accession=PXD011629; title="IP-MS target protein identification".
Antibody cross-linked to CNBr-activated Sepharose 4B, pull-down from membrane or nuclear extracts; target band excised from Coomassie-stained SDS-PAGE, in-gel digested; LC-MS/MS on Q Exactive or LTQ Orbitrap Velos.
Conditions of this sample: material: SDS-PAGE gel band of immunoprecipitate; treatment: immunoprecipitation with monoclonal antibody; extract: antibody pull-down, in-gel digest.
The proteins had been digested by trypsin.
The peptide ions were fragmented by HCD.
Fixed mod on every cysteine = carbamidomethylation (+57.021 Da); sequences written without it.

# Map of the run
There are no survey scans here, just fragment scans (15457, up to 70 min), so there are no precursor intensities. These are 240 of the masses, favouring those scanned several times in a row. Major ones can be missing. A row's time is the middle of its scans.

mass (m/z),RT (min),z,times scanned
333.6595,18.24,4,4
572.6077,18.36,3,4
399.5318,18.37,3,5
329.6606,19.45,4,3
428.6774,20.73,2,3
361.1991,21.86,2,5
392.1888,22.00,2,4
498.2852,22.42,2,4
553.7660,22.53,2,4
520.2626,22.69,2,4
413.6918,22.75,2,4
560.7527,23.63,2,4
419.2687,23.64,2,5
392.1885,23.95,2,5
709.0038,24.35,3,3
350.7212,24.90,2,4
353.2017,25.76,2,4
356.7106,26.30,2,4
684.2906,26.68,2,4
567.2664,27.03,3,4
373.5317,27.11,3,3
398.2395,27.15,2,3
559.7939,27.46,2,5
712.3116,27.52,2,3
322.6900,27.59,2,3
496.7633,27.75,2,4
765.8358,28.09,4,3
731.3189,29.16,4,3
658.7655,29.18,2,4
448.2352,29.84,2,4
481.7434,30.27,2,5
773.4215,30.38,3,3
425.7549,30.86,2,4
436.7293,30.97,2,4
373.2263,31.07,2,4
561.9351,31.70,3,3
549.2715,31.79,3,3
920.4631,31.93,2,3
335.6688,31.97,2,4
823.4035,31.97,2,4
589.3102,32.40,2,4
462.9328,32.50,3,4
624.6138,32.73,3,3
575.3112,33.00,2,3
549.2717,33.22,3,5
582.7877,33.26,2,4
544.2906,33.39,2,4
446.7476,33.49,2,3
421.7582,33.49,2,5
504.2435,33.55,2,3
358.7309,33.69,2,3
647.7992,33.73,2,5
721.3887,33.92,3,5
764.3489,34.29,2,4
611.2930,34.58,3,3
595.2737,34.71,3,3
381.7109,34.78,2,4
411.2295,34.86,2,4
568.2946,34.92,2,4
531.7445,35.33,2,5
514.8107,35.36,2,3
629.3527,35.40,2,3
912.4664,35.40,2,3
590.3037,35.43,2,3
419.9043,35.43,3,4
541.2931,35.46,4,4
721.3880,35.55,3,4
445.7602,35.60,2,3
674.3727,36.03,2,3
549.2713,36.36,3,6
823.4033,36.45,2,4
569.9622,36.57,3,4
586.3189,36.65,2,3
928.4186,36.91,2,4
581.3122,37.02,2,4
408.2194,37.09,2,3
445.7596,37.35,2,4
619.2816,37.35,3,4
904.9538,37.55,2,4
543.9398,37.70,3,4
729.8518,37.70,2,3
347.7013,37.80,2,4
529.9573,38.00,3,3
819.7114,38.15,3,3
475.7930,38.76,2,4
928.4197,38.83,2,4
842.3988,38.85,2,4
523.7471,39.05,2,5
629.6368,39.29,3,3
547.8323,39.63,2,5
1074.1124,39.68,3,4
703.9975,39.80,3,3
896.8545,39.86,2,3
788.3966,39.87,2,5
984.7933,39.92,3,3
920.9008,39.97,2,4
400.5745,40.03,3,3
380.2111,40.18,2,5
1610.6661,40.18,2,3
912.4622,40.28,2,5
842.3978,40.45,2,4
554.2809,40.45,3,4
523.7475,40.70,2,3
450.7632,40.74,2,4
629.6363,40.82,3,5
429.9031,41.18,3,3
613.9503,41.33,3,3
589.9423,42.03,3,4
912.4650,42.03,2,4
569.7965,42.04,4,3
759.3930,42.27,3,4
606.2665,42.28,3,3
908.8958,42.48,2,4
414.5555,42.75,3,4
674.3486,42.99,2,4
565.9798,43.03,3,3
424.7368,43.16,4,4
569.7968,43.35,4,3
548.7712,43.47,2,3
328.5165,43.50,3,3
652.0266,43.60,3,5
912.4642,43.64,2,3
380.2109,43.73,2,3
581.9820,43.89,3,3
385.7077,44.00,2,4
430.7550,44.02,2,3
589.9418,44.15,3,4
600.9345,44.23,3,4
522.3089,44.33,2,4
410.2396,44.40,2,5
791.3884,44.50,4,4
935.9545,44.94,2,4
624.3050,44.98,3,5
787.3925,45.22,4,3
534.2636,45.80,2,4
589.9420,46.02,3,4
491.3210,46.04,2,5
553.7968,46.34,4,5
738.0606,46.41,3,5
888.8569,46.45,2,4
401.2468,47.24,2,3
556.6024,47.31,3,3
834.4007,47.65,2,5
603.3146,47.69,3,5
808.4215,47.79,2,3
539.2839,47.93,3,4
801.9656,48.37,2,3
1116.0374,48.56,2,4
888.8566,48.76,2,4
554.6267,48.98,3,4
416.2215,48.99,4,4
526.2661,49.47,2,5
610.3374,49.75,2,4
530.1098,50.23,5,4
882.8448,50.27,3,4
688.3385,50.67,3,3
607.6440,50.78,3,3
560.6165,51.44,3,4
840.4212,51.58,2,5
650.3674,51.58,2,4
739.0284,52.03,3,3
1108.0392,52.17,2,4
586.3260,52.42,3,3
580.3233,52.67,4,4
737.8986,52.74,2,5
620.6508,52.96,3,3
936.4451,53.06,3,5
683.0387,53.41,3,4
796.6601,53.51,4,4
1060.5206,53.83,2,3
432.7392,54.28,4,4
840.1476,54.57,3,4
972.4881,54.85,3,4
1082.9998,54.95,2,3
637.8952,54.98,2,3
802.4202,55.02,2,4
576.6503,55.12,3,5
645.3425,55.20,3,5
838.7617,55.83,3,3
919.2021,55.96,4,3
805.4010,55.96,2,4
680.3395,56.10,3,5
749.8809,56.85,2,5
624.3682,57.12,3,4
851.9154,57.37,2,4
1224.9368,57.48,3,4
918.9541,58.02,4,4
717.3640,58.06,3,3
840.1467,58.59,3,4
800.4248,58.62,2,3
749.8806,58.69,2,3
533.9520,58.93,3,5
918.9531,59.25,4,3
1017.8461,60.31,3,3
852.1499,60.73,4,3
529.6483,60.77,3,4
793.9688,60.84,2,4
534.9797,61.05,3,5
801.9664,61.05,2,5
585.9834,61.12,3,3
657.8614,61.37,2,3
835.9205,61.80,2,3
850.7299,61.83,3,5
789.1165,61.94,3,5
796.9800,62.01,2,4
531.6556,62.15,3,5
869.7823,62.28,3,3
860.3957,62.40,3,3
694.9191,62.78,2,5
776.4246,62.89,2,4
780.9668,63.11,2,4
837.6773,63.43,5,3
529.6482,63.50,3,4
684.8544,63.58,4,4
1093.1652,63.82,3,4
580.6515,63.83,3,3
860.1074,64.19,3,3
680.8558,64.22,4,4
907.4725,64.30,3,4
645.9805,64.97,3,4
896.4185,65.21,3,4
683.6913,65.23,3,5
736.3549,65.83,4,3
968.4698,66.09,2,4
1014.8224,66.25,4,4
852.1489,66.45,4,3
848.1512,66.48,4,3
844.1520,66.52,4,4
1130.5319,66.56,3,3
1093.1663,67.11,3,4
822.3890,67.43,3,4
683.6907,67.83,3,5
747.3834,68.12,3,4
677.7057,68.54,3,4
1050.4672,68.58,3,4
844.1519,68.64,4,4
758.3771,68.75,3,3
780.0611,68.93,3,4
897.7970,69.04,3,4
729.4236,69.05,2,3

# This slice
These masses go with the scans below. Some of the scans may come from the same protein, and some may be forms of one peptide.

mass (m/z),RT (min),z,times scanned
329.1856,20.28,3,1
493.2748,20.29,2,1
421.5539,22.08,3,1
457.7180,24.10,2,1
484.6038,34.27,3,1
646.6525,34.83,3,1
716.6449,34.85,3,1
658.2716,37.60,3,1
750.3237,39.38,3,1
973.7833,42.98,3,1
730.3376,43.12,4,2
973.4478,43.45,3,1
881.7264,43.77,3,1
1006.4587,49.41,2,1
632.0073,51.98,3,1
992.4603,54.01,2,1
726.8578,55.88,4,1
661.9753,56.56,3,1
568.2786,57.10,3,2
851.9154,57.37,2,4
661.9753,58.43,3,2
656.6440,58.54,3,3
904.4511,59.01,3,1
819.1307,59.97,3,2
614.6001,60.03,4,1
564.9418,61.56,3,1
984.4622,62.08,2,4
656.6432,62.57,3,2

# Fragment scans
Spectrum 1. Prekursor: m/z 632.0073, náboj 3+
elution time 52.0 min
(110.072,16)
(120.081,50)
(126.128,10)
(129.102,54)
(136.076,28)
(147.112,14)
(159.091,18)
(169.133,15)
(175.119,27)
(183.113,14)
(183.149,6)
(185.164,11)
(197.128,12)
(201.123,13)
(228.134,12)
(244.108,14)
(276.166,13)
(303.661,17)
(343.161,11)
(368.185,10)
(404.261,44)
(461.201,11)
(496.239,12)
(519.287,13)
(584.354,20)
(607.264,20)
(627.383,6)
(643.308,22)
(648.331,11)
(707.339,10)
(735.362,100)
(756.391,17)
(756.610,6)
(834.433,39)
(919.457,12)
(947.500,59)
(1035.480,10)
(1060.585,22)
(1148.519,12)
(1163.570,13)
Peptide: KVGWIFTDLVSEDTRK
Conf.: confident, 99%
Runners-up: -
From: Nuclear protein localization protein 4 homolog (NPLOC4, Q8TAT6, Homo sapiens)
Matched peaks: 120.081 [F immonium] | 129.102 [y1-H2O] | 147.112 [y1] | 159.091 [W immonium] | 244.108 [int. GW] | 368.185 [y6(2+)] | 404.261 [y3] | 519.287 [y4] | 584.354 [b5] | 648.331 [y5] | 735.362 [y6] | 834.433 [y7] | 947.500 [b8] | 1060.585 [b9]

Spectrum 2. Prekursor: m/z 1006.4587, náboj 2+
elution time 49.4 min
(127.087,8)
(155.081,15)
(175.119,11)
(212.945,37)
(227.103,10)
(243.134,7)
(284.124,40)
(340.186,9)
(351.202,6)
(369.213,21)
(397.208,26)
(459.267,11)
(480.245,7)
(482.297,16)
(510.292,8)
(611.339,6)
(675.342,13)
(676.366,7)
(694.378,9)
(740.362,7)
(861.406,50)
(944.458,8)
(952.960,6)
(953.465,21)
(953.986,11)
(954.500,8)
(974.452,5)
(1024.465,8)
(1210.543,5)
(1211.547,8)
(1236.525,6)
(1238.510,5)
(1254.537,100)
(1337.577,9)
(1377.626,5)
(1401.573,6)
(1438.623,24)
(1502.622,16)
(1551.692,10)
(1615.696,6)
Peptide: GPELLTM[+15.9949]WYGES[+27.9949]ESNVR
Conf.: tentative, 40%
Runners-up: GPELLTM[+15.9949]WYGESES[+27.9949]NVR (tentative, 40%)
From: Cell division control protein 48 homolog D (LOC103653431, K7UEH4, Zea mays)
Matched peaks, assuming the first: 127.087 [a2] | 155.081 [b2] | 175.119 [y1] | 227.103 [int. PE] | 243.134 [int. EL] | 284.124 [b3] | 340.186 [int. PEL] | 369.213 [a4] | 397.208 [b4] | 482.297 [a5] | 510.292 [b5] | 611.339 [b6] | 694.378 [b7-CH4SO] | 740.362 [b7-H2O] | 944.458 [b8] | 974.452 [precursor-CH4SO(2+)] | 1236.525 [y10-H2O] | 1254.537 [y10] | 1337.577 [y11-CH4SO] | 1401.573 [y11] | 1438.623 [y12-CH4SO] | 1502.622 [y12] | 1615.696 [y13]

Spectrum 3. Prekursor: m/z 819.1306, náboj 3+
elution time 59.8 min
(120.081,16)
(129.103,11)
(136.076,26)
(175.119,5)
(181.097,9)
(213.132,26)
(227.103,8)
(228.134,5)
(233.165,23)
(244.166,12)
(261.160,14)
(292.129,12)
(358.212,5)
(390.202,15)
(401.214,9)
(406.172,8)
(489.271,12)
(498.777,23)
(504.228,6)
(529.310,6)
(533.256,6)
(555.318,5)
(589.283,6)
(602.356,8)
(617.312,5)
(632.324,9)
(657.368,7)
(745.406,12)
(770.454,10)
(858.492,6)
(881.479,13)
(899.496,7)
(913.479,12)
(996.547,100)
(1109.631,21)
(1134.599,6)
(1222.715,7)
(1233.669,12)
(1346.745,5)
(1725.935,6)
Peptide: FLEVIKPFCVILPEIQKPER
Conf.: confident, 99%
Runners-up: -
From: Protein transport protein Sec61 subunit alpha isoform 1 (SEC61A1, P61619, Homo sapiens)
Matched peaks: 120.081 [F immonium] | 175.119 [y1] | 227.103 [int. PE] | 233.165 [a2] | 261.160 [b2] | 390.202 [b3] | 401.214 [y3] | 489.271 [b4] | 498.777 [y8(2+)] | 504.228 [int. PFCV] | 529.310 [y4] | 533.256 [int. KPFC] | 555.318 [y9(2+)] | 602.356 [b5] | 617.312 [int. PFCVI] | 657.368 [y5] | 770.454 [y6] | 881.479 [y7-H2O] | 899.496 [y7] | 996.547 [y8] | 1109.631 [y9] | 1134.599 [b9] | 1222.715 [y10] | 1233.669 [b10] | 1346.745 [b11] | 1725.935 [y14]

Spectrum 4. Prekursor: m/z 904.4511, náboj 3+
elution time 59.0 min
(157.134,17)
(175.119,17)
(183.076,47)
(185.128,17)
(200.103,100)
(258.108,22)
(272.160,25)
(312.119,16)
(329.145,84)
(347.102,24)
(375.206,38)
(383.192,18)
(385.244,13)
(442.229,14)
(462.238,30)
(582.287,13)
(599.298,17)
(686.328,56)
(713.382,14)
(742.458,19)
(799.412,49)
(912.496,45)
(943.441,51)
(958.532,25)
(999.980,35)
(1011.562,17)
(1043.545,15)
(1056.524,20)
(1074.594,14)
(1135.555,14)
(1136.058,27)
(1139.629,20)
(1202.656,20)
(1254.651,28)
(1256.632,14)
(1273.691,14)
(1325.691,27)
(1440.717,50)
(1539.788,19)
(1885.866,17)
Peptide: AQELSALLGCEVDADQVILSHSPMK
Conf.: confident, 99%
Runners-up: -
From: Haloacid dehalogenase-like hydrolase domain-containing 5 (HDHD5, Q9BXW7, Homo sapiens)
Matched peaks: 157.134 [int. AL-CO] | 183.076 [b2-NH3] | 185.128 [int. AL] | 200.103 [b2] | 258.108 [int. QE] | 272.160 [int. LSA] | 312.119 [b3-NH3] | 329.145 [b3] | 347.102 [int. GCE] | 375.206 [y3] | 385.244 [int. LSAL] | 442.229 [b4] | 462.238 [y4] | 582.287 [b6-H2O] | 599.298 [y5] | 686.328 [y6] | 713.382 [b7] | 799.412 [y7] | 912.496 [y8] | 943.441 [y17(2+)] | 999.980 [y18(2+)] | 1011.562 [y9] | 1056.524 [y19(2+)] | 1135.555 [y21(2+)] | 1136.058 [y21(2+) isotope] | 1139.629 [y10] | 1254.651 [y11] | 1256.632 [y23(2+)] | 1325.691 [y12] | 1440.717 [y13] | 1539.788 [y14] | 1885.866 [y17]

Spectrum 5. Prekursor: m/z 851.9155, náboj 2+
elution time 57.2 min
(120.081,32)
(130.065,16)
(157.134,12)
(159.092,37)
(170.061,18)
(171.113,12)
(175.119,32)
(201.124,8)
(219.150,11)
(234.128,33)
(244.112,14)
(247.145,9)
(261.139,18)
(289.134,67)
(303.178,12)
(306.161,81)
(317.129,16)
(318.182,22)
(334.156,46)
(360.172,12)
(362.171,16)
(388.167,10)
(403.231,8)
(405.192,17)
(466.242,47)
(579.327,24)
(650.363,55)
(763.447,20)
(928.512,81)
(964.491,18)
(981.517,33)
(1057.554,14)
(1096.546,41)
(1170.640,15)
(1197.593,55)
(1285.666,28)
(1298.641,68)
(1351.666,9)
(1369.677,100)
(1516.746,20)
Peptide: WFATTDW[+31.9898]IAIYQR
Conf.: fairly confident, 90%
Runners-up: -
From: cAMP-dependent protein kinase catalytic subunit alpha (PRKACA, P17612, Homo sapiens) (or a close relative)
Matched peaks: 120.081 [F immonium] | 159.092 [W immonium] | 175.119 [y1] | 303.178 [y2] | 306.161 [a2] | 334.156 [b2] | 405.192 [b3] | 466.242 [y3] | 579.327 [y4] | 650.363 [y5] | 763.447 [y6] | 964.491 [y7-NH3] | 981.517 [y7] | 1096.546 [y8] | 1197.593 [y9] | 1298.641 [y10] | 1351.666 [y11-H2O] | 1369.677 [y11] | 1516.746 [y12]

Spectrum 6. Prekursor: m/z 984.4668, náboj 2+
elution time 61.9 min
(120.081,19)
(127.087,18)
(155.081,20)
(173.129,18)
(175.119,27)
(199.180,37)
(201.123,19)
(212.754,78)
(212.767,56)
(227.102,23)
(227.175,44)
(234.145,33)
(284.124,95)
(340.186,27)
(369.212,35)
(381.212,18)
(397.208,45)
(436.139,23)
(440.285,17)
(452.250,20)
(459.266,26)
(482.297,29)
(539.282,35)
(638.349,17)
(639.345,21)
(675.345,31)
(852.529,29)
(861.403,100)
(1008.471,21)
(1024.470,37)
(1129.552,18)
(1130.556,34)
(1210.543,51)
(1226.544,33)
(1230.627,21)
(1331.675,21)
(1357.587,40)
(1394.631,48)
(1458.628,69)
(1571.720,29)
Peptide: GPELLTMWYGESESNVR
Conf.: fairly confident, 90%
Runners-up: -
From: Cell division control protein 48 homolog D (LOC103653431, K7UEH4, Zea mays)
Matched peaks: 127.087 [a2] | 155.081 [b2] | 175.119 [y1] | 284.124 [b3] | 340.186 [int. PEL] | 369.212 [a4] | 397.208 [b4] | 459.266 [int. LLTM] | 1226.544 [y10] | 1357.587 [y11] | 1458.628 [y12] | 1571.720 [y13]

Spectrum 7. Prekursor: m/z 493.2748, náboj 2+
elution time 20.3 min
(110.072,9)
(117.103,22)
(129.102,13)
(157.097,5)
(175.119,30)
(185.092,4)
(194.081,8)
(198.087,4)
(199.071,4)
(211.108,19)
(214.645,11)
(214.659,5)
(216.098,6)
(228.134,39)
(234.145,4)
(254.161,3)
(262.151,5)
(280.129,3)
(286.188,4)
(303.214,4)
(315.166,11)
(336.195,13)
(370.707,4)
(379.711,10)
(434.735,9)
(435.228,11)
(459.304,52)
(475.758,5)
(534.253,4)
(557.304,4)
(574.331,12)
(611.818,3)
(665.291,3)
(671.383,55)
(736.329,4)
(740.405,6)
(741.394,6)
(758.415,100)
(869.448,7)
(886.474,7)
Peptide: VQSPDGVKR
Conf.: confident, 99%
Runners-up: -
From: Nuclear protein localization protein 4 homolog (NPLOC4, Q8TAT6, Homo sapiens)
Matched peaks: 129.102 [int. GV-CO] | 157.097 [int. GV] | 175.119 [y1] | 185.092 [int. SP] | 198.087 [int. QS-H2O] | 211.108 [b2-NH3] | 216.098 [int. QS] | 228.134 [b2] | 286.188 [y2-NH3] | 303.214 [y2] | 315.166 [b3] | 336.195 [y6(2+)] | 370.707 [y7-H2O(2+)] | 379.711 [y7(2+)] | 434.735 [y8-H2O(2+)] | 435.228 [y8-NH3(2+)] | 459.304 [y4] | 557.304 [y5-NH3] | 574.331 [y5] | 671.383 [y6] | 740.405 [y7-H2O] | 741.394 [y7-NH3] | 758.415 [y7] | 869.448 [y8-NH3] | 886.474 [y8]

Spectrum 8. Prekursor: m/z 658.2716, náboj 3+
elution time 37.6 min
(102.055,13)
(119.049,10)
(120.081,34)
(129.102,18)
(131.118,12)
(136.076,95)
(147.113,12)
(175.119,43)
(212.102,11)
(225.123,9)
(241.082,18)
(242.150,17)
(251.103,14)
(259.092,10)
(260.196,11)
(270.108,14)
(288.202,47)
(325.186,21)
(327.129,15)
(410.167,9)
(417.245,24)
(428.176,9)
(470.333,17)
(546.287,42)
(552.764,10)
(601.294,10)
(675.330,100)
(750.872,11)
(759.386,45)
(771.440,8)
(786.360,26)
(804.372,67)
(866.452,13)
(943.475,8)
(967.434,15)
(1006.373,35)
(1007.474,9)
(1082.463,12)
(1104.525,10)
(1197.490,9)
Peptide: GPGDTSNFDDYEEEEIR
Conf.: confident, 99%
Runners-up: -
From: cAMP-dependent protein kinase catalytic subunit alpha (PRKACA, P17612, Homo sapiens)
Matched peaks: 102.055 [E immonium] | 120.081 [F immonium] | 136.076 [Y immonium] | 175.119 [y1] | 212.102 [b3] | 241.082 [int. EE-H2O] | 259.092 [int. EE] | 270.108 [int. PGD] | 288.202 [y2] | 327.129 [b4] | 410.167 [b5-H2O] | 417.245 [y3] | 428.176 [b5] | 546.287 [y4] | 675.330 [y5] | 786.360 [y6-H2O] | 804.372 [y6] | 967.434 [y7] | 1006.373 [b10] | 1082.463 [y8] | 1197.490 [y9]

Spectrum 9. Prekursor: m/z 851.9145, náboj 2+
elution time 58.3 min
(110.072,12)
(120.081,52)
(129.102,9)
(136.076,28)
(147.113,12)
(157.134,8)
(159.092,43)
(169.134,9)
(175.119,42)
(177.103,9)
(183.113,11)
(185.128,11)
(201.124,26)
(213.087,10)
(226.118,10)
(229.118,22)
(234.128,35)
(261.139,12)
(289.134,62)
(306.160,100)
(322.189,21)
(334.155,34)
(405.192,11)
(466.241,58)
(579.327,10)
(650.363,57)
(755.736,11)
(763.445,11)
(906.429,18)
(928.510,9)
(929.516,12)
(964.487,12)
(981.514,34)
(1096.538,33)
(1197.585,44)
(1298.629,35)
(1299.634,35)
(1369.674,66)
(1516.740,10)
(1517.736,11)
The same precursor as scan 5. Recurring here: scan 5's y5, y6, y7, y8, y9, y10, y11 and y12.
Peptide: WFATTDW[+31.9898]IAIYQR
Conf.: fairly confident, 90%
Runners-up: -
From: cAMP-dependent protein kinase catalytic subunit alpha (PRKACA, P17612, Homo sapiens) (or a close relative)
Matched peaks: 120.081 [F immonium] | 136.076 [Y immonium] | 157.134 [int. IA-CO] | 159.092 [W immonium] | 175.119 [y1] | 185.128 [int. IA] | 306.160 [a2] | 334.155 [b2] | 405.192 [b3] | 466.241 [y3] | 579.327 [y4] | 650.363 [y5] | 763.445 [y6] | 964.487 [y7-NH3] | 981.514 [y7] | 1096.538 [y8] | 1197.585 [y9] | 1298.629 [y10] | 1299.634 [y10 isotope] | 1369.674 [y11] | 1516.740 [y12] | 1517.736 [y12 isotope]

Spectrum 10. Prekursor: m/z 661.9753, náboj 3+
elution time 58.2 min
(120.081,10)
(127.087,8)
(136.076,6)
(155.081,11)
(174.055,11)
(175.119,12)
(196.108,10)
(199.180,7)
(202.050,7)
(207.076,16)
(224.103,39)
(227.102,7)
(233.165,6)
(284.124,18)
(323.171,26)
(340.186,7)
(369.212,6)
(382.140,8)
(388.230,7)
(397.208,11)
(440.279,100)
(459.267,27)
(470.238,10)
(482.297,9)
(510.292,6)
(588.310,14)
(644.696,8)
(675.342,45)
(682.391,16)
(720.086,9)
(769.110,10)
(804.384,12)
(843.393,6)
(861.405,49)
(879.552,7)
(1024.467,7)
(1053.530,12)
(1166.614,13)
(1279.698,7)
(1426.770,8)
Against scan 6, this peptide measures about 15.99 Da heavier. Recurring here: that scan's b2, b3, b4 and y1.
Peptide: GPELLTM[+15.9949]WYGESESNVR
Conf.: fairly confident, 90%
Runners-up: -
From: Cell division control protein 48 homolog D (LOC103653431, K7UEH4, Zea mays)
Matched peaks: 127.087 [a2] | 136.076 [Y immonium] | 155.081 [b2] | 175.119 [y1] | 284.124 [b3] | 369.212 [a4] | 388.230 [y3] | 397.208 [b4] | 482.297 [a5] | 510.292 [b5]

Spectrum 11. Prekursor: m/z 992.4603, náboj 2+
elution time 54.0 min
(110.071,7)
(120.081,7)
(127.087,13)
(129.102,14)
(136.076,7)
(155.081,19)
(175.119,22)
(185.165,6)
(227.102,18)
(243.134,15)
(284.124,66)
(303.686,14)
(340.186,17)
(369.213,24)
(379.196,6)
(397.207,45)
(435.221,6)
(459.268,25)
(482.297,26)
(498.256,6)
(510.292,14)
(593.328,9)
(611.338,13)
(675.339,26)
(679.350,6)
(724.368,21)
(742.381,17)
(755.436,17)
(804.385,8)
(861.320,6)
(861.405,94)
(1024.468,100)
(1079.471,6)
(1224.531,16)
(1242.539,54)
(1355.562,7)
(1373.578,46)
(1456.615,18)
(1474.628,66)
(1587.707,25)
Same neutral mass as scan 10, at another charge, but 4 min earlier. A modification may sit on another residue here, which would move the fragments between the two sites. Recurring here: scan 10's b2, b3, b4, b5 and y1.
Peptide: GPELLTMW[+15.9949]YGESESNVR
Conf.: fairly confident, 90%
Runners-up: -
From: Cell division control protein 48 homolog D (LOC103653431, K7UEH4, Zea mays)
Matched peaks: 127.087 [a2] | 136.076 [Y immonium] | 155.081 [b2] | 175.119 [y1] | 227.102 [int. PE] | 243.134 [int. EL] | 284.124 [b3] | 340.186 [int. PEL] | 369.213 [a4] | 379.196 [b4-H2O] | 397.207 [b4] | 482.297 [a5] | 510.292 [b5] | 593.328 [b6-H2O] | 611.338 [b6] | 724.368 [b7-H2O] | 742.381 [b7] | 1224.531 [y10-H2O] | 1242.539 [y10] | 1355.562 [y11-H2O] | 1373.578 [y11] | 1456.615 [y12-H2O] | 1474.628 [y12] | 1587.707 [y13]

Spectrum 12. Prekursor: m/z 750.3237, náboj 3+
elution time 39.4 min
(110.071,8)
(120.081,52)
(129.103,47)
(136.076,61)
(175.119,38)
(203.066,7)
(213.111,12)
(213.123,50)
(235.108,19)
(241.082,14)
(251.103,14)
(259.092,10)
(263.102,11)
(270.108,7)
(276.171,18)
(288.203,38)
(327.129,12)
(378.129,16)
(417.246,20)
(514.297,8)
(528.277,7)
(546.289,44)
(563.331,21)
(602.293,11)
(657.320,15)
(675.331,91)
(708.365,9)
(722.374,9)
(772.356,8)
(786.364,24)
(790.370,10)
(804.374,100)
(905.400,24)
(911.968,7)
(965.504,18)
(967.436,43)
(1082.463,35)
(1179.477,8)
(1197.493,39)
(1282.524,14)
Against scan 8, the neutral mass is about 276.16 Da heavier. The peaks in common include that scan's y2, y3, y4, y5, y6, y7, y8 and y9. Shifted by that mass: scan 8's b10 to 1282.524 (b12 here).
Peptide: FKGPGDTSN[+0.9840]FDDYEEEEIR
Conf.: confident, 98%
Runners-up: -
From: cAMP-dependent protein kinase catalytic subunit alpha (PRKACA, P17612, Homo sapiens)
Matched peaks: 120.081 [F immonium] | 136.076 [Y immonium] | 175.119 [y1] | 203.066 [int. SN[+0.9840]] | 235.108 [int. N[+0.9840]F-CO] | 241.082 [int. EE-H2O] | 259.092 [int. EE] | 263.102 [int. N[+0.9840]F] | 270.108 [int. PGD] | 276.171 [b2] | 288.203 [y2] | 327.129 [int. GPGD] | 378.129 [int. N[+0.9840]FD] | 417.246 [y3] | 528.277 [y4-H2O] | 546.289 [y4] | 602.293 [b6] | 657.320 [y5-H2O] | 675.331 [y5] | 772.356 [b8-H2O] | 786.364 [y6-H2O] | 790.370 [b8] | 804.374 [y6] | 905.400 [b9] | 967.436 [y7] | 1082.463 [y8] | 1179.477 [y9-H2O] | 1197.493 [y9] | 1282.524 [b12]

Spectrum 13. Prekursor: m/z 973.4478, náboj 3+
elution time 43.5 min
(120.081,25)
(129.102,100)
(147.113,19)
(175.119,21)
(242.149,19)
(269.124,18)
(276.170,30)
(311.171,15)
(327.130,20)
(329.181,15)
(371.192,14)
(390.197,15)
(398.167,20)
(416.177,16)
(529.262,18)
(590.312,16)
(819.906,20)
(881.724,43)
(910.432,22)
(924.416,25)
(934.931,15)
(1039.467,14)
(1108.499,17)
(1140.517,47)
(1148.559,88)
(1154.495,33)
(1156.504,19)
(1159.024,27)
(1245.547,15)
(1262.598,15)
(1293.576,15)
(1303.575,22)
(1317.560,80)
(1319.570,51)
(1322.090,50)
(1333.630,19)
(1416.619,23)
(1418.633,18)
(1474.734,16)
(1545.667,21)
Peptide: FKGPGDTSNFDDYEEEEIRVSINEK
Conf.: fairly confident, 90%
Runners-up: -
From: cAMP-dependent protein kinase catalytic subunit alpha (PRKACA, P17612, Homo sapiens)
Matched peaks: 120.081 [F immonium] | 129.102 [y1-H2O] | 147.113 [y1] | 276.170 [b2] | 327.130 [int. GPGD] | 390.197 [y3] | 590.312 [y5] | 881.724 [y23(3+)] | 1108.499 [y18(2+)] | 1156.504 [b20-NH3(2+)] | 1159.024 [y19(2+)] | 1293.576 [y22(2+)] | 1322.090 [b23(2+)] | 1474.734 [y12]

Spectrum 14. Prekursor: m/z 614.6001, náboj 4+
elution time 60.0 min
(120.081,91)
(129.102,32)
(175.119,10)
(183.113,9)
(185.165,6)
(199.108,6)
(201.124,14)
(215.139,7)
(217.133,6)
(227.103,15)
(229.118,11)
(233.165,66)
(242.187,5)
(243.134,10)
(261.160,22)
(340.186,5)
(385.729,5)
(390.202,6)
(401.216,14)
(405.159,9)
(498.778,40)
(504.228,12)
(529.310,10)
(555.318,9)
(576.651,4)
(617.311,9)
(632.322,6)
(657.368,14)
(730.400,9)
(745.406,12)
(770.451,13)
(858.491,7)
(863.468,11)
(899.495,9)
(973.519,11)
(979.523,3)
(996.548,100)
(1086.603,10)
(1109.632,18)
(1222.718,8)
The same neutral mass as scan 3, in a different charge state and at about the same time. Recurring here: scan 3's y5, y6, y7, y8, y8(2+), y9, y9(2+) and y10.
Peptide: FLEVIKPFCVILPEIQKPER
Conf.: confident, 99%
Runners-up: -
From: Protein transport protein Sec61 subunit alpha isoform 1 (SEC61A1, P61619, Homo sapiens)
Matched peaks: 120.081 [F immonium] | 175.119 [y1] | 199.108 [int. PE-CO] | 201.124 [int. EV-CO] | 215.139 [int. LE-CO] | 227.103 [int. PE] | 229.118 [int. EV] | 233.165 [a2] | 242.187 [int. IK] | 243.134 [int. LE] | 261.160 [b2] | 340.186 [int. LPE] | 385.729 [y6(2+)] | 390.202 [b3] | 401.216 [y3] | 405.159 [int. PFC] | 498.778 [y8(2+)] | 504.228 [int. PFCV] | 529.310 [y4] | 555.318 [y9(2+)] | 617.311 [int. PFCVI] | 657.368 [y5] | 730.400 [int. PFCVIL] | 770.451 [y6] | 863.468 [y14(2+)] | 899.495 [y7] | 979.523 [y8-NH3] | 996.548 [y8] | 1109.632 [y9] | 1222.718 [y10]

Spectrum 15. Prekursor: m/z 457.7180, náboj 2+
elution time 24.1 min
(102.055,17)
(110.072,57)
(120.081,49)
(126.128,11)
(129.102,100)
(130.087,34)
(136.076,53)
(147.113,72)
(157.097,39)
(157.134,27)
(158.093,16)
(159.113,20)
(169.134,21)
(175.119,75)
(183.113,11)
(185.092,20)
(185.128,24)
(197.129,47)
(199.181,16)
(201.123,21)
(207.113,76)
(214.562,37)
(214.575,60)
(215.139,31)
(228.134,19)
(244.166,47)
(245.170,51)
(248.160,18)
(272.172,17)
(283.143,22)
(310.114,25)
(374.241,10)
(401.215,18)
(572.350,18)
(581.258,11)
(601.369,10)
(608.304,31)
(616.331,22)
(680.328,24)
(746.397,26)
Peptide: unassigned

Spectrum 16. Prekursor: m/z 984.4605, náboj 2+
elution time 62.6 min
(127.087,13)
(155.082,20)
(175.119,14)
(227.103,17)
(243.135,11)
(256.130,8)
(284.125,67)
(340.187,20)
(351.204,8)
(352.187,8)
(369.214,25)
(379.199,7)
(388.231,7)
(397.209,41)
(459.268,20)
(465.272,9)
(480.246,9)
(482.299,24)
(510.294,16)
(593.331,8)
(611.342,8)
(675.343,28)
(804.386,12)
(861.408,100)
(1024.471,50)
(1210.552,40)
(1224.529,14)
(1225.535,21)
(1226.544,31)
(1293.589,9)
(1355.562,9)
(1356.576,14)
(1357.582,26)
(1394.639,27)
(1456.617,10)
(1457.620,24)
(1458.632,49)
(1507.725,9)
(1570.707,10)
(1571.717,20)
Same precursor as scan 6. Shared peaks include that scan's b2, b3, b4, y1, y10, y11, y12 and y13.
Peptide: GPELLTMWYGESESNVR
Conf.: confident, 99%
Runners-up: -
From: Cell division control protein 48 homolog D (LOC103653431, K7UEH4, Zea mays)
Matched peaks: 127.087 [a2] | 155.082 [b2] | 175.119 [y1] | 256.130 [a3] | 284.125 [b3] | 340.187 [int. PEL] | 369.214 [a4] | 379.199 [b4-H2O] | 388.231 [y3] | 397.209 [b4] | 482.299 [a5] | 510.294 [b5] | 593.331 [b6-H2O] | 611.342 [b6] | 1226.544 [y10] | 1357.582 [y11] | 1458.632 [y12] | 1571.717 [y13]

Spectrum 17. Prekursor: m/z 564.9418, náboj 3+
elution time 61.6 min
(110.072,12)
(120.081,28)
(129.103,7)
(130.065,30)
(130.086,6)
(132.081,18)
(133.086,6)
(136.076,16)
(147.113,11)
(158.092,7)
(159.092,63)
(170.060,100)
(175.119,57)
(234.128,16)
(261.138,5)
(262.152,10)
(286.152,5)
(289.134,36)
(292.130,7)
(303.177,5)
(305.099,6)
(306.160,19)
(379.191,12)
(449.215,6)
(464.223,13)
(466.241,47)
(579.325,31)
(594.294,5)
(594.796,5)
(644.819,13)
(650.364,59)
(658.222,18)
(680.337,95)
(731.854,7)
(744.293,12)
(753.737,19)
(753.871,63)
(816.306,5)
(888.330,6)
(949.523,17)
Against scan 9, the neutral mass is about 10.01 Da lighter. Shared peaks include that scan's y1, y3, y4 and y5.
Peptide: WFATTDWIAIYQR + a sodium ion in place of a proton (+21.982 Da) (site open)
Conf.: fairly confident, 90%
Runners-up: -
From: cAMP-dependent protein kinase catalytic subunit alpha (PRKACA, P17612, Homo sapiens) (or a close relative)
Matched peaks: 120.081 [F immonium] | 136.076 [Y immonium] | 158.092 [y1-NH3] | 159.092 [W immonium] | 175.119 [y1] | 286.152 [y2-NH3] | 292.130 [int. YQ] | 303.177 [y2] | 306.160 [a2] | 449.215 [y3-NH3] | 466.241 [y3] | 579.325 [y4] | 594.294 [y9(2+)] | 594.796 [y9(2+) isotope] | 644.819 [y10(2+)] | 650.364 [y5] | 680.337 [y11(2+)] | 744.293 [b6] | 753.871 [y12(2+)] | 949.523 [y7]

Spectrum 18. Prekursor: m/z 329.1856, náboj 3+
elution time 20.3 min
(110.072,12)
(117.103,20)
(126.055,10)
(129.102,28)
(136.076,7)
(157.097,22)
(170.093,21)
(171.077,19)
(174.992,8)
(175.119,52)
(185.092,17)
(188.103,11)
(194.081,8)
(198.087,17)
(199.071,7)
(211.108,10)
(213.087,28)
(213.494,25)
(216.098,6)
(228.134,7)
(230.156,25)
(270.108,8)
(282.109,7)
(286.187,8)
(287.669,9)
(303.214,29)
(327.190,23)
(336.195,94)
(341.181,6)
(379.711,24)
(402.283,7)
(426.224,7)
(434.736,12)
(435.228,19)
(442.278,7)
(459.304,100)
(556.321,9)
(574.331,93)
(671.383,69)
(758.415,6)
Same neutral mass as scan 7, in a different charge state and at about the same time. The peaks in common include scan 7's y1, y2, y4, y5, y6, y6(2+), y7 and y7(2+).
Peptide: VQSPDGVKR
Conf.: confident, 99%
Runners-up: -
From: Nuclear protein localization protein 4 homolog (NPLOC4, Q8TAT6, Homo sapiens)
Matched peaks: 129.102 [int. GV-CO] | 157.097 [int. GV] | 175.119 [y1] | 185.092 [int. SP] | 188.103 [int. QS-CO] | 198.087 [int. QS-H2O] | 211.108 [b2-NH3] | 213.087 [int. PD] | 216.098 [int. QS] | 228.134 [b2] | 230.156 [y4(2+)] | 270.108 [int. PDG] | 286.187 [y2-NH3] | 287.669 [y5(2+)] | 303.214 [y2] | 327.190 [y6-H2O(2+)] | 336.195 [y6(2+)] | 379.711 [y7(2+)] | 402.283 [y3] | 434.736 [y8-H2O(2+)] | 435.228 [y8-NH3(2+)] | 442.278 [y4-NH3] | 459.304 [y4] | 556.321 [y5-H2O] | 574.331 [y5] | 671.383 [y6] | 758.415 [y7]

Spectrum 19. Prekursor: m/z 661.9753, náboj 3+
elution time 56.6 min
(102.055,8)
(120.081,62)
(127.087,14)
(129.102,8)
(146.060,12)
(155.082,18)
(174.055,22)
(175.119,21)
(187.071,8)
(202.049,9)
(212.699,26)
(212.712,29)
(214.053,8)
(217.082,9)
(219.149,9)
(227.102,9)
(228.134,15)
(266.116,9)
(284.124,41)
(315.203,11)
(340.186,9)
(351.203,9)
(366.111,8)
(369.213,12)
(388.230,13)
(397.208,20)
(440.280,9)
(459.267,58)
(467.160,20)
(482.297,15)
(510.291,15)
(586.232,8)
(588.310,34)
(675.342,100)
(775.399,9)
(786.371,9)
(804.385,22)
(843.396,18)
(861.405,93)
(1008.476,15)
Same precursor as scan 10, but 2 min earlier. The peaks in common include scan 10's b2, b3, b4, b5, y1 and y3.
Peptide: GPELLTM[+15.9949]WYGESESNVR
Conf.: fairly confident, 90%
Runners-up: -
From: Cell division control protein 48 homolog D (LOC103653431, K7UEH4, Zea mays)
Matched peaks: 102.055 [E immonium] | 127.087 [a2] | 155.082 [b2] | 175.119 [y1] | 266.116 [b3-H2O] | 284.124 [b3] | 369.213 [a4] | 388.230 [y3] | 397.208 [b4] | 482.297 [a5] | 510.291 [b5]

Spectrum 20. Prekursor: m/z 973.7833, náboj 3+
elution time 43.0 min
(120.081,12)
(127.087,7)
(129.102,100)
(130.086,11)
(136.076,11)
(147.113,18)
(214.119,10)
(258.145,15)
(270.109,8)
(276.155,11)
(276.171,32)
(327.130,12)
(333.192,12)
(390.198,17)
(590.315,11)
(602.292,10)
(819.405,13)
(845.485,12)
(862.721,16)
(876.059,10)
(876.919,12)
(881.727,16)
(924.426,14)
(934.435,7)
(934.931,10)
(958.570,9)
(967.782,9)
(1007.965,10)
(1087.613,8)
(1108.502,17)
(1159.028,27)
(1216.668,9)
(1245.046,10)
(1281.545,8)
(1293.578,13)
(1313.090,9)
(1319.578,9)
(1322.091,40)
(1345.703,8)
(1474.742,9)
Peptide: FKGPGDTSNFDDYEEEEIRVSINEK via the M+1 peak
Conf.: confident, 99%
Runners-up: -
From: cAMP-dependent protein kinase catalytic subunit alpha (PRKACA, P17612, Homo sapiens)
Matched peaks: 120.081 [F immonium] | 129.102 [y1-H2O] | 130.086 [y1-NH3] | 136.076 [Y immonium] | 147.113 [y1] | 258.145 [y2-H2O] | 270.109 [int. PGD] | 276.155 [y2] | 276.171 [b2] | 327.130 [int. GPGD] | 333.192 [b3] | 390.198 [y3] | 590.315 [y5] | 602.292 [b6] | 819.405 [y13(2+)] | 845.485 [y7] | 862.721 [y22(3+)] | 876.919 [y14(2+)] | 881.727 [y23(3+)] | 924.426 [y24(3+)] | 934.435 [y15(2+)] | 934.931 [y15(2+) isotope] | 958.570 [y8] | 967.782 [precursor-NH3(3+)] | 1007.965 [y16(2+)] | 1087.613 [y9] | 1108.502 [y18(2+)] | 1159.028 [y19(2+)] | 1245.046 [y21(2+)] | 1281.545 [b12] | 1293.578 [y22(2+)] | 1313.090 [b23-H2O(2+)] | 1322.091 [b23(2+)] | 1345.703 [y11] | 1474.742 [y12]

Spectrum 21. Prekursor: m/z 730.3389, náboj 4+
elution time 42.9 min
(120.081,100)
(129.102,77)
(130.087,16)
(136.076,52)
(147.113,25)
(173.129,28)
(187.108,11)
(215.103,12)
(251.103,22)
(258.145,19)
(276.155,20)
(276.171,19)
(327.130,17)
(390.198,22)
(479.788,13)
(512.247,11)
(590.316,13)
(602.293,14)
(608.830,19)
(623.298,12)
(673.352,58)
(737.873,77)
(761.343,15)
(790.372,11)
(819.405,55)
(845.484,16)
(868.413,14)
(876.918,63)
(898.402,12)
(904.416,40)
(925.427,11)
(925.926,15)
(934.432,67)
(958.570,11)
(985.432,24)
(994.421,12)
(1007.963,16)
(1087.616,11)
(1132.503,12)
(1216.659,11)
The same neutral mass as scan 13, in a different charge state. Recurring here: scan 13's b2, y1, y3 and y5.
Peptide: FKGPGDTSNFDDYEEEEIRVSINEK
Conf.: confident, 99%
Runners-up: -
From: cAMP-dependent protein kinase catalytic subunit alpha (PRKACA, P17612, Homo sapiens)
Matched peaks: 120.081 [F immonium] | 129.102 [y1-H2O] | 130.087 [y1-NH3] | 136.076 [Y immonium] | 147.113 [y1] | 187.108 [int. VS] | 258.145 [y2-H2O] | 276.155 [y2] | 276.171 [b2] | 327.130 [int. GPGD] | 390.198 [y3] | 479.788 [y8(2+)] | 590.316 [y5] | 602.293 [b6] | 608.830 [y10(2+)] | 673.352 [y11(2+)] | 737.873 [y12(2+)] | 790.372 [b8] | 819.405 [y13(2+)] | 845.484 [y7] | 868.413 [y14-NH3(2+)] | 876.918 [y14(2+)] | 904.416 [b9] | 925.427 [y15-H2O(2+)] | 925.926 [y15-NH3(2+)] | 934.432 [y15(2+)] | 958.570 [y8] | 1007.963 [y16(2+)] | 1087.616 [y9] | 1216.659 [y10]

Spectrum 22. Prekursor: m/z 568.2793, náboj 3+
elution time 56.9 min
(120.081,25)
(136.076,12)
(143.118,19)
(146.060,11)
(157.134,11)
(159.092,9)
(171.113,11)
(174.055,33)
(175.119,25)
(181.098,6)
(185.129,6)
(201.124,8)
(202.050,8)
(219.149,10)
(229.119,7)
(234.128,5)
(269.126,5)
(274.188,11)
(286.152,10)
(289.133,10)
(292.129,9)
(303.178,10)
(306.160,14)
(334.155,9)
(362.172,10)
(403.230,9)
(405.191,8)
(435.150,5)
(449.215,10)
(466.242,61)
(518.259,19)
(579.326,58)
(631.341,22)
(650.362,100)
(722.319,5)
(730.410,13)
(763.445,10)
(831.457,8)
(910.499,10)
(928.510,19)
The same neutral mass as scan 5, in a different charge state and at about the same time. The peaks in common include that scan's b2, b3, y1, y2, y3, y4, y5 and y6.
Peptide: WFATTDW[+31.9898]IAIYQR
Conf.: fairly confident, 85%
Runners-up: -
From: cAMP-dependent protein kinase catalytic subunit alpha (PRKACA, P17612, Homo sapiens) (or a close relative)
Matched peaks: 120.081 [F immonium] | 136.076 [Y immonium] | 157.134 [int. IA-CO] | 159.092 [W immonium] | 175.119 [y1] | 185.129 [int. IA] | 286.152 [y2-NH3] | 292.129 [int. YQ] | 303.178 [y2] | 306.160 [a2] | 334.155 [b2] | 405.191 [b3] | 435.150 [int. TDW[+31.9898]] | 449.215 [y3-NH3] | 466.242 [y3] | 579.326 [y4] | 650.362 [y5] | 722.319 [b6] | 763.445 [y6]

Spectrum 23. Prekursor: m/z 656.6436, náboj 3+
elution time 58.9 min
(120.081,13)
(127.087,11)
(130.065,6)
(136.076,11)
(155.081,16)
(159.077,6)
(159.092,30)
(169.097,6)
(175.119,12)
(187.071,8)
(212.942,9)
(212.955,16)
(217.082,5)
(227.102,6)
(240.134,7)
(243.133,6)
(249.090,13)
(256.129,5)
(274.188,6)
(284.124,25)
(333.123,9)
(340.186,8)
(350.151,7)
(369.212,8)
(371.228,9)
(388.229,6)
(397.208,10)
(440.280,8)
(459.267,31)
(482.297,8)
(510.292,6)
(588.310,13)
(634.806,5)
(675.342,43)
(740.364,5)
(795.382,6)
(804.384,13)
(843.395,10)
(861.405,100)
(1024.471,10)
Same neutral mass as scan 16, in a different charge state, but 4 min earlier. The peaks in common include scan 16's b2, b3, b4, b5, y1 and y3.
Peptide: GPELLTMWYGESESNVR
Conf.: fairly confident, 90%
Runners-up: -
From: Cell division control protein 48 homolog D (LOC103653431, K7UEH4, Zea mays)
Matched peaks: 127.087 [a2] | 136.076 [Y immonium] | 155.081 [b2] | 159.092 [W immonium] | 175.119 [y1] | 256.129 [a3] | 274.188 [y2] | 284.124 [b3] | 340.186 [int. PEL] | 369.212 [a4] | 388.229 [y3] | 397.208 [b4] | 459.267 [int. LLTM] | 482.297 [a5] | 510.292 [b5]

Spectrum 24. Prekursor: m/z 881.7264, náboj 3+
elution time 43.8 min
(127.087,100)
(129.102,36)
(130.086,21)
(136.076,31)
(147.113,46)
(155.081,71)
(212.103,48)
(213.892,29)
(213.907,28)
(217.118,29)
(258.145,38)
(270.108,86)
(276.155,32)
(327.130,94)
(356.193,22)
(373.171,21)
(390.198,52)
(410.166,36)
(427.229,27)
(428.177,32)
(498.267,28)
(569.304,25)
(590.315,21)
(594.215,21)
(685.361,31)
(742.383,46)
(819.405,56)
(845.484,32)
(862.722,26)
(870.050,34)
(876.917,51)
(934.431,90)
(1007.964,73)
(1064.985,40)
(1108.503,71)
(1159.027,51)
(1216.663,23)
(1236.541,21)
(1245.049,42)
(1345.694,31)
Against scan 13, this peptide measures about 275.16 Da lighter. The peaks in common include that scan's y1, y3, y5, y18(2+) and y19(2+).
Peptide: GPGDTSNFDDYEEEEIRVSINEK
Conf.: confident, 99%
Runners-up: -
From: cAMP-dependent protein kinase catalytic subunit alpha (PRKACA, P17612, Homo sapiens)
Matched peaks: 127.087 [a2] | 129.102 [y1-H2O] | 130.086 [y1-NH3] | 136.076 [Y immonium] | 147.113 [y1] | 155.081 [b2] | 212.103 [b3] | 258.145 [y2-H2O] | 270.108 [int. PGD] | 276.155 [y2] | 327.130 [b4] | 373.171 [y3-NH3] | 390.198 [y3] | 410.166 [b5-H2O] | 428.177 [b5] | 590.315 [y5] | 819.405 [y13(2+)] | 845.484 [y7] | 862.722 [y22(3+)] | 876.917 [y14(2+)] | 934.431 [y15(2+)] | 1007.964 [y16(2+)] | 1064.985 [y17(2+)] | 1108.503 [y18(2+)] | 1159.027 [y19(2+)] | 1216.663 [y10] | 1236.541 [y21-NH3(2+)] | 1245.049 [y21(2+)] | 1345.694 [y11]

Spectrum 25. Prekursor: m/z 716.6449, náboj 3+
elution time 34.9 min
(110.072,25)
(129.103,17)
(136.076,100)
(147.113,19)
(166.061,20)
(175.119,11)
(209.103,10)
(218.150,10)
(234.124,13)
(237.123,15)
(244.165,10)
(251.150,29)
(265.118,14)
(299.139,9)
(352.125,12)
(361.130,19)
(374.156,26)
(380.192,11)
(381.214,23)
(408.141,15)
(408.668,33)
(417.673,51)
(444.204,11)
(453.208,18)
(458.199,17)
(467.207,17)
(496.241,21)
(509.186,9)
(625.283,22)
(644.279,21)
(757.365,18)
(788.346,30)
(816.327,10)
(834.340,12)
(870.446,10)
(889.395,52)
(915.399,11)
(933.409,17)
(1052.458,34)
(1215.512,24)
Peptide: IHENHDSVYYTYEDYAK via the M+1 peak
Conf.: fairly confident, 90%
Runners-up: -
From: A-kinase anchor protein 11 (AKAP11, Q9UKA4, Homo sapiens)
Matched peaks: 110.072 [H immonium] | 129.103 [y1-H2O] | 136.076 [Y immonium] | 147.113 [y1] | 218.150 [y2] | 237.123 [int. YT-CO] | 251.150 [b2] | 265.118 [int. YT] | 380.192 [b3] | 381.214 [y3] | 408.141 [int. YED] | 408.668 [b7-NH3(2+)] | 458.199 [b8-NH3(2+)] | 496.241 [y4] | 509.186 [int. TYED] | 625.283 [y5] | 788.346 [y6] | 816.327 [b7-NH3] | 889.395 [y7] | 915.399 [b8-NH3] | 1052.458 [y8] | 1215.512 [y9]

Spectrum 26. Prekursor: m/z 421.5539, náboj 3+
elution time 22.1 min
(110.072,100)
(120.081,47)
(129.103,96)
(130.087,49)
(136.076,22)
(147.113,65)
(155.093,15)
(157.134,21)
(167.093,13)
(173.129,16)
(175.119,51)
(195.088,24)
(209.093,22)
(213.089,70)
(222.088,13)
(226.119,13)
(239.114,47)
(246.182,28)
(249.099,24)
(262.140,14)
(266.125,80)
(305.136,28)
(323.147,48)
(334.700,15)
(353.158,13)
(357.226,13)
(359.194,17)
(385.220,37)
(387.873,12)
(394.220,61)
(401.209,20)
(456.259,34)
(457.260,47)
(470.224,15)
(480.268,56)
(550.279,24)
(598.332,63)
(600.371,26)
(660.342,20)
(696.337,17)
Peptide: THLSLSHQPDK
Conf.: fairly confident, 90%
Runners-up: -
From: Monofunctional C1-tetrahydrofolate synthase, mitochondrial (MTHFD1L, Q6UB35, Homo sapiens)
Matched peaks: 110.072 [H immonium] | 129.103 [y1-H2O] | 130.087 [y1-NH3] | 147.113 [y1] | 239.114 [b2] | 262.140 [y2] | 353.158 [int. SHQ] | 359.194 [y3] | 387.873 [y10(3+)] | 470.224 [y4-NH3]

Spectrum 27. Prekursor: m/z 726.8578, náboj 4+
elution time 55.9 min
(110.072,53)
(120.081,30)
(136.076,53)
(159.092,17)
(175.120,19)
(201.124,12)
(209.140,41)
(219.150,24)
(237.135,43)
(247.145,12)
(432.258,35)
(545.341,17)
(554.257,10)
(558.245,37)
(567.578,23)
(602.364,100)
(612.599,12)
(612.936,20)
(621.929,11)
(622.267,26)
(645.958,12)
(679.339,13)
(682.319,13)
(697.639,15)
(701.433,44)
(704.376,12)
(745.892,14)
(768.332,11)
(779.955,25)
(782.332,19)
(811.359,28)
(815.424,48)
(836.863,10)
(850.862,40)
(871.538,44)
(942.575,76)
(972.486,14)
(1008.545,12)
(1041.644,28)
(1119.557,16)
Peptide: HVTSEQEWDKYCHYVAGLVGIGLSR
Conf.: confident, 99%
Runners-up: -
From: Squalene synthase (FDFT1, P37268, Homo sapiens)
Matched peaks: 110.072 [H immonium] | 136.076 [Y immonium] | 159.092 [W immonium] | 175.120 [y1] | 201.124 [int. VT] | 209.140 [a2] | 237.135 [b2] | 432.258 [y4] | 545.341 [y5] | 554.257 [b5] | 567.578 [b13(3+)] | 602.364 [y6] | 621.929 [b14(3+)] | 682.319 [b6] | 697.639 [b17(3+)] | 701.433 [y7] | 782.332 [b12(2+)] | 811.359 [b7] | 850.862 [b13(2+)] | 871.538 [y9] | 942.575 [y10] | 1041.644 [y11]

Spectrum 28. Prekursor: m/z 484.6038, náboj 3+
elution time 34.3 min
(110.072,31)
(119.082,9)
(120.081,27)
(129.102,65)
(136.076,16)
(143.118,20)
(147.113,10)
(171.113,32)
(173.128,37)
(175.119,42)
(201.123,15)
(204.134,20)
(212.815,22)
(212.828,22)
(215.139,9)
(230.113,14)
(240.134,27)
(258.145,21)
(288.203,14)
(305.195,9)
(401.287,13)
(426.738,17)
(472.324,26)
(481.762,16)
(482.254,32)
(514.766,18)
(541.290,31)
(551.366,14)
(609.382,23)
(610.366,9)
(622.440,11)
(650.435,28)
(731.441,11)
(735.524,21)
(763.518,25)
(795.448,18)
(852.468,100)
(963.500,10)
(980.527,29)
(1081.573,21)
Peptide: LGSLTQGGEHAILR
Conf.: confident, 99%
Runners-up: -
From: Protein kinase C eta type (PRKCH, P24723, Homo sapiens)
Matched peaks: 110.072 [H immonium] | 143.118 [a2] | 171.113 [b2] | 173.128 [int. SL-CO] | 175.119 [y1] | 201.123 [int. SL] | 215.139 [int. LT] | 230.113 [int. TQ] | 240.134 [b3-H2O] | 258.145 [b3] | 288.203 [y2] | 305.195 [y5(2+)] | 401.287 [y3] | 426.738 [y8(2+)] | 472.324 [y4] | 481.762 [y9-H2O(2+)] | 482.254 [y9-NH3(2+)] | 541.290 [y10(2+)] | 609.382 [y5] | 795.448 [y7] | 852.468 [y8] | 963.500 [y9-NH3] | 980.527 [y9] | 1081.573 [y10]

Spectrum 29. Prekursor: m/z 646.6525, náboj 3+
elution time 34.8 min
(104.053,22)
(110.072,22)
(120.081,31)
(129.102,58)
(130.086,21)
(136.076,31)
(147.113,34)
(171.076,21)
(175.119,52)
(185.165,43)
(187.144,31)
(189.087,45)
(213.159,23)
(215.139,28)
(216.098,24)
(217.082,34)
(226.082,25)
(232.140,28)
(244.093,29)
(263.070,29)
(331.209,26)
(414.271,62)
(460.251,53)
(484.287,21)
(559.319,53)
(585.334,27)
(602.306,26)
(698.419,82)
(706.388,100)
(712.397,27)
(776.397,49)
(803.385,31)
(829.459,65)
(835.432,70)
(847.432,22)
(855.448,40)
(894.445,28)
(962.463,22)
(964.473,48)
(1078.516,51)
Peptide: KGQAVTLMM[+15.9949]DATNM[+15.9949]PAVK
Conf.: fairly confident, 95%
Runners-up: -
From: Squalene synthase (FDFT1, P37268, Homo sapiens)
Matched peaks: 104.053 [M immonium] | 129.102 [y1-H2O] | 130.086 [y1-NH3] | 147.113 [y1] | 414.271 [y4] | 484.287 [b5] | 585.334 [b6] | 698.419 [b7] | 712.397 [y7-CH4SO] | 776.397 [y7] | 829.459 [b8] | 847.432 [y8] | 962.463 [y9]

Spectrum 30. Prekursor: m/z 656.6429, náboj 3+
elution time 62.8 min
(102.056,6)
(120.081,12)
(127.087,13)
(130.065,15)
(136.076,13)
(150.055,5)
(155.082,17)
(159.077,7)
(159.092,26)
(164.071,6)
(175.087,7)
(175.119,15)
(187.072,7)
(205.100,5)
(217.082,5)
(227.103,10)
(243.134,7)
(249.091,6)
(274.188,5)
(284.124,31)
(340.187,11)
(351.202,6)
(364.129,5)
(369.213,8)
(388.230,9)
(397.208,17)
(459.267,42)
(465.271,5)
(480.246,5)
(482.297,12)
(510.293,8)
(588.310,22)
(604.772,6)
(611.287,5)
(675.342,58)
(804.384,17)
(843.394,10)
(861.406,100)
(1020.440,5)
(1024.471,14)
The same neutral mass as scan 16, at another charge and at about the same time. Recurring here: scan 16's b2, b3, b4, b5, y1 and y3.
Peptide: GPELLTMWYGESESNVR
Conf.: fairly confident, 90%
Runners-up: -
From: Cell division control protein 48 homolog D (LOC103653431, K7UEH4, Zea mays)
Matched peaks: 102.056 [E immonium] | 127.087 [a2] | 136.076 [Y immonium] | 155.082 [b2] | 159.092 [W immonium] | 175.119 [y1] | 274.188 [y2] | 284.124 [b3] | 340.187 [int. PEL] | 369.213 [a4] | 388.230 [y3] | 397.208 [b4] | 459.267 [int. LLTM] | 482.297 [a5] | 510.293 [b5] | 604.772 [y10-H2O(2+)]

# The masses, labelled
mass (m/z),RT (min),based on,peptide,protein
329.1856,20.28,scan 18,VQSPDGVKR,NPLOC4
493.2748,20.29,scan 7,VQSPDGVKR,NPLOC4
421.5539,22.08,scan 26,THLSLSHQPDK,MTHFD1L
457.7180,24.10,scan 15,not assigned,-
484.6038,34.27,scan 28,LGSLTQGGEHAILR,PRKCH
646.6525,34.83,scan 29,KGQAVTLMM[+15.9949]DATNM[+15.9949]PAVK,FDFT1
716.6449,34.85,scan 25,IHENHDSVYYTYEDYAK via the M+1 peak,AKAP11
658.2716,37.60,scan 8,GPGDTSNFDDYEEEEIR,PRKACA
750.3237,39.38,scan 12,FKGPGDTSN[+0.9840]FDDYEEEEIR,PRKACA
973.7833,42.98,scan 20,FKGPGDTSNFDDYEEEEIRVSINEK via the M+1 peak,PRKACA
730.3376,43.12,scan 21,FKGPGDTSNFDDYEEEEIRVSINEK,PRKACA
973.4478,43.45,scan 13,FKGPGDTSNFDDYEEEEIRVSINEK,PRKACA
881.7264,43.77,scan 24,GPGDTSNFDDYEEEEIRVSINEK,PRKACA
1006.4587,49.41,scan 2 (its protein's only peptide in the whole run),GPELLTM[+15.9949]WYGES[+27.9949]ESNVR (site uncertain),Cell division control protein 48 homolog D (K7UEH4) (rests on one peptide)
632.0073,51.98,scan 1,KVGWIFTDLVSEDTRK,NPLOC4
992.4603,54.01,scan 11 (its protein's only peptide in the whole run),GPELLTMW[+15.9949]YGESESNVR,Cell division control protein 48 homolog D (K7UEH4) (rests on one peptide)
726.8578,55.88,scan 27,HVTSEQEWDKYCHYVAGLVGIGLSR,FDFT1
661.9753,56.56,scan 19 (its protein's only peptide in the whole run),GPELLTM[+15.9949]WYGESESNVR,Cell division control protein 48 homolog D (K7UEH4) (rests on one peptide)
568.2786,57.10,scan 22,WFATTDW[+31.9898]IAIYQR,PRKACA (or a close relative)
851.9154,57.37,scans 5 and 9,WFATTDW[+31.9898]IAIYQR,PRKACA (or a close relative)
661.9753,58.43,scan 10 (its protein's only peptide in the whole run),GPELLTM[+15.9949]WYGESESNVR,Cell division control protein 48 homolog D (K7UEH4) (rests on one peptide)
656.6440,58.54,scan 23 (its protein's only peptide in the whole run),GPELLTMWYGESESNVR,Cell division control protein 48 homolog D (K7UEH4) (rests on one peptide)
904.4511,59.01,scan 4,AQELSALLGCEVDADQVILSHSPMK,HDHD5
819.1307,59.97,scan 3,FLEVIKPFCVILPEIQKPER,SEC61A1
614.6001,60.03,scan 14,FLEVIKPFCVILPEIQKPER,SEC61A1
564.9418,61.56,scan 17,"WFATTDWIAIYQR and a sodium ion in place of a proton (+21.982 Da), position not fixed by the fragments",PRKACA (or a close relative)
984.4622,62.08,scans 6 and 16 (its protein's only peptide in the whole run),GPELLTMWYGESESNVR,Cell division control protein 48 homolog D (K7UEH4) (rests on one peptide)
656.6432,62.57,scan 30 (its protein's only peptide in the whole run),GPELLTMWYGESESNVR,Cell division control protein 48 homolog D (K7UEH4) (rests on one peptide)

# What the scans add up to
- Scans 1, 7 and 18: 2 peptides of Nuclear protein localization protein 4 homolog (NPLOC4, Q8TAT6, Homo sapiens). These scans cover residues 9-17 and 307-322 of its 608 residues.
- Scans 5, 8, 9, 12, 13, 17, 20, 21, 22 and 24: 5 peptides of cAMP-dependent protein kinase catalytic subunit alpha (PRKACA, P17612, Homo sapiens). These scans cover residues 297-309 and 319-343 of its 351 residues. 1 of the peptides could also come from a close relative.
- Scans 27 and 29: 2 peptides of Squalene synthase (FDFT1, P37268, Homo sapiens). These scans cover residues 161-185 and 318-335 of its 417 residues.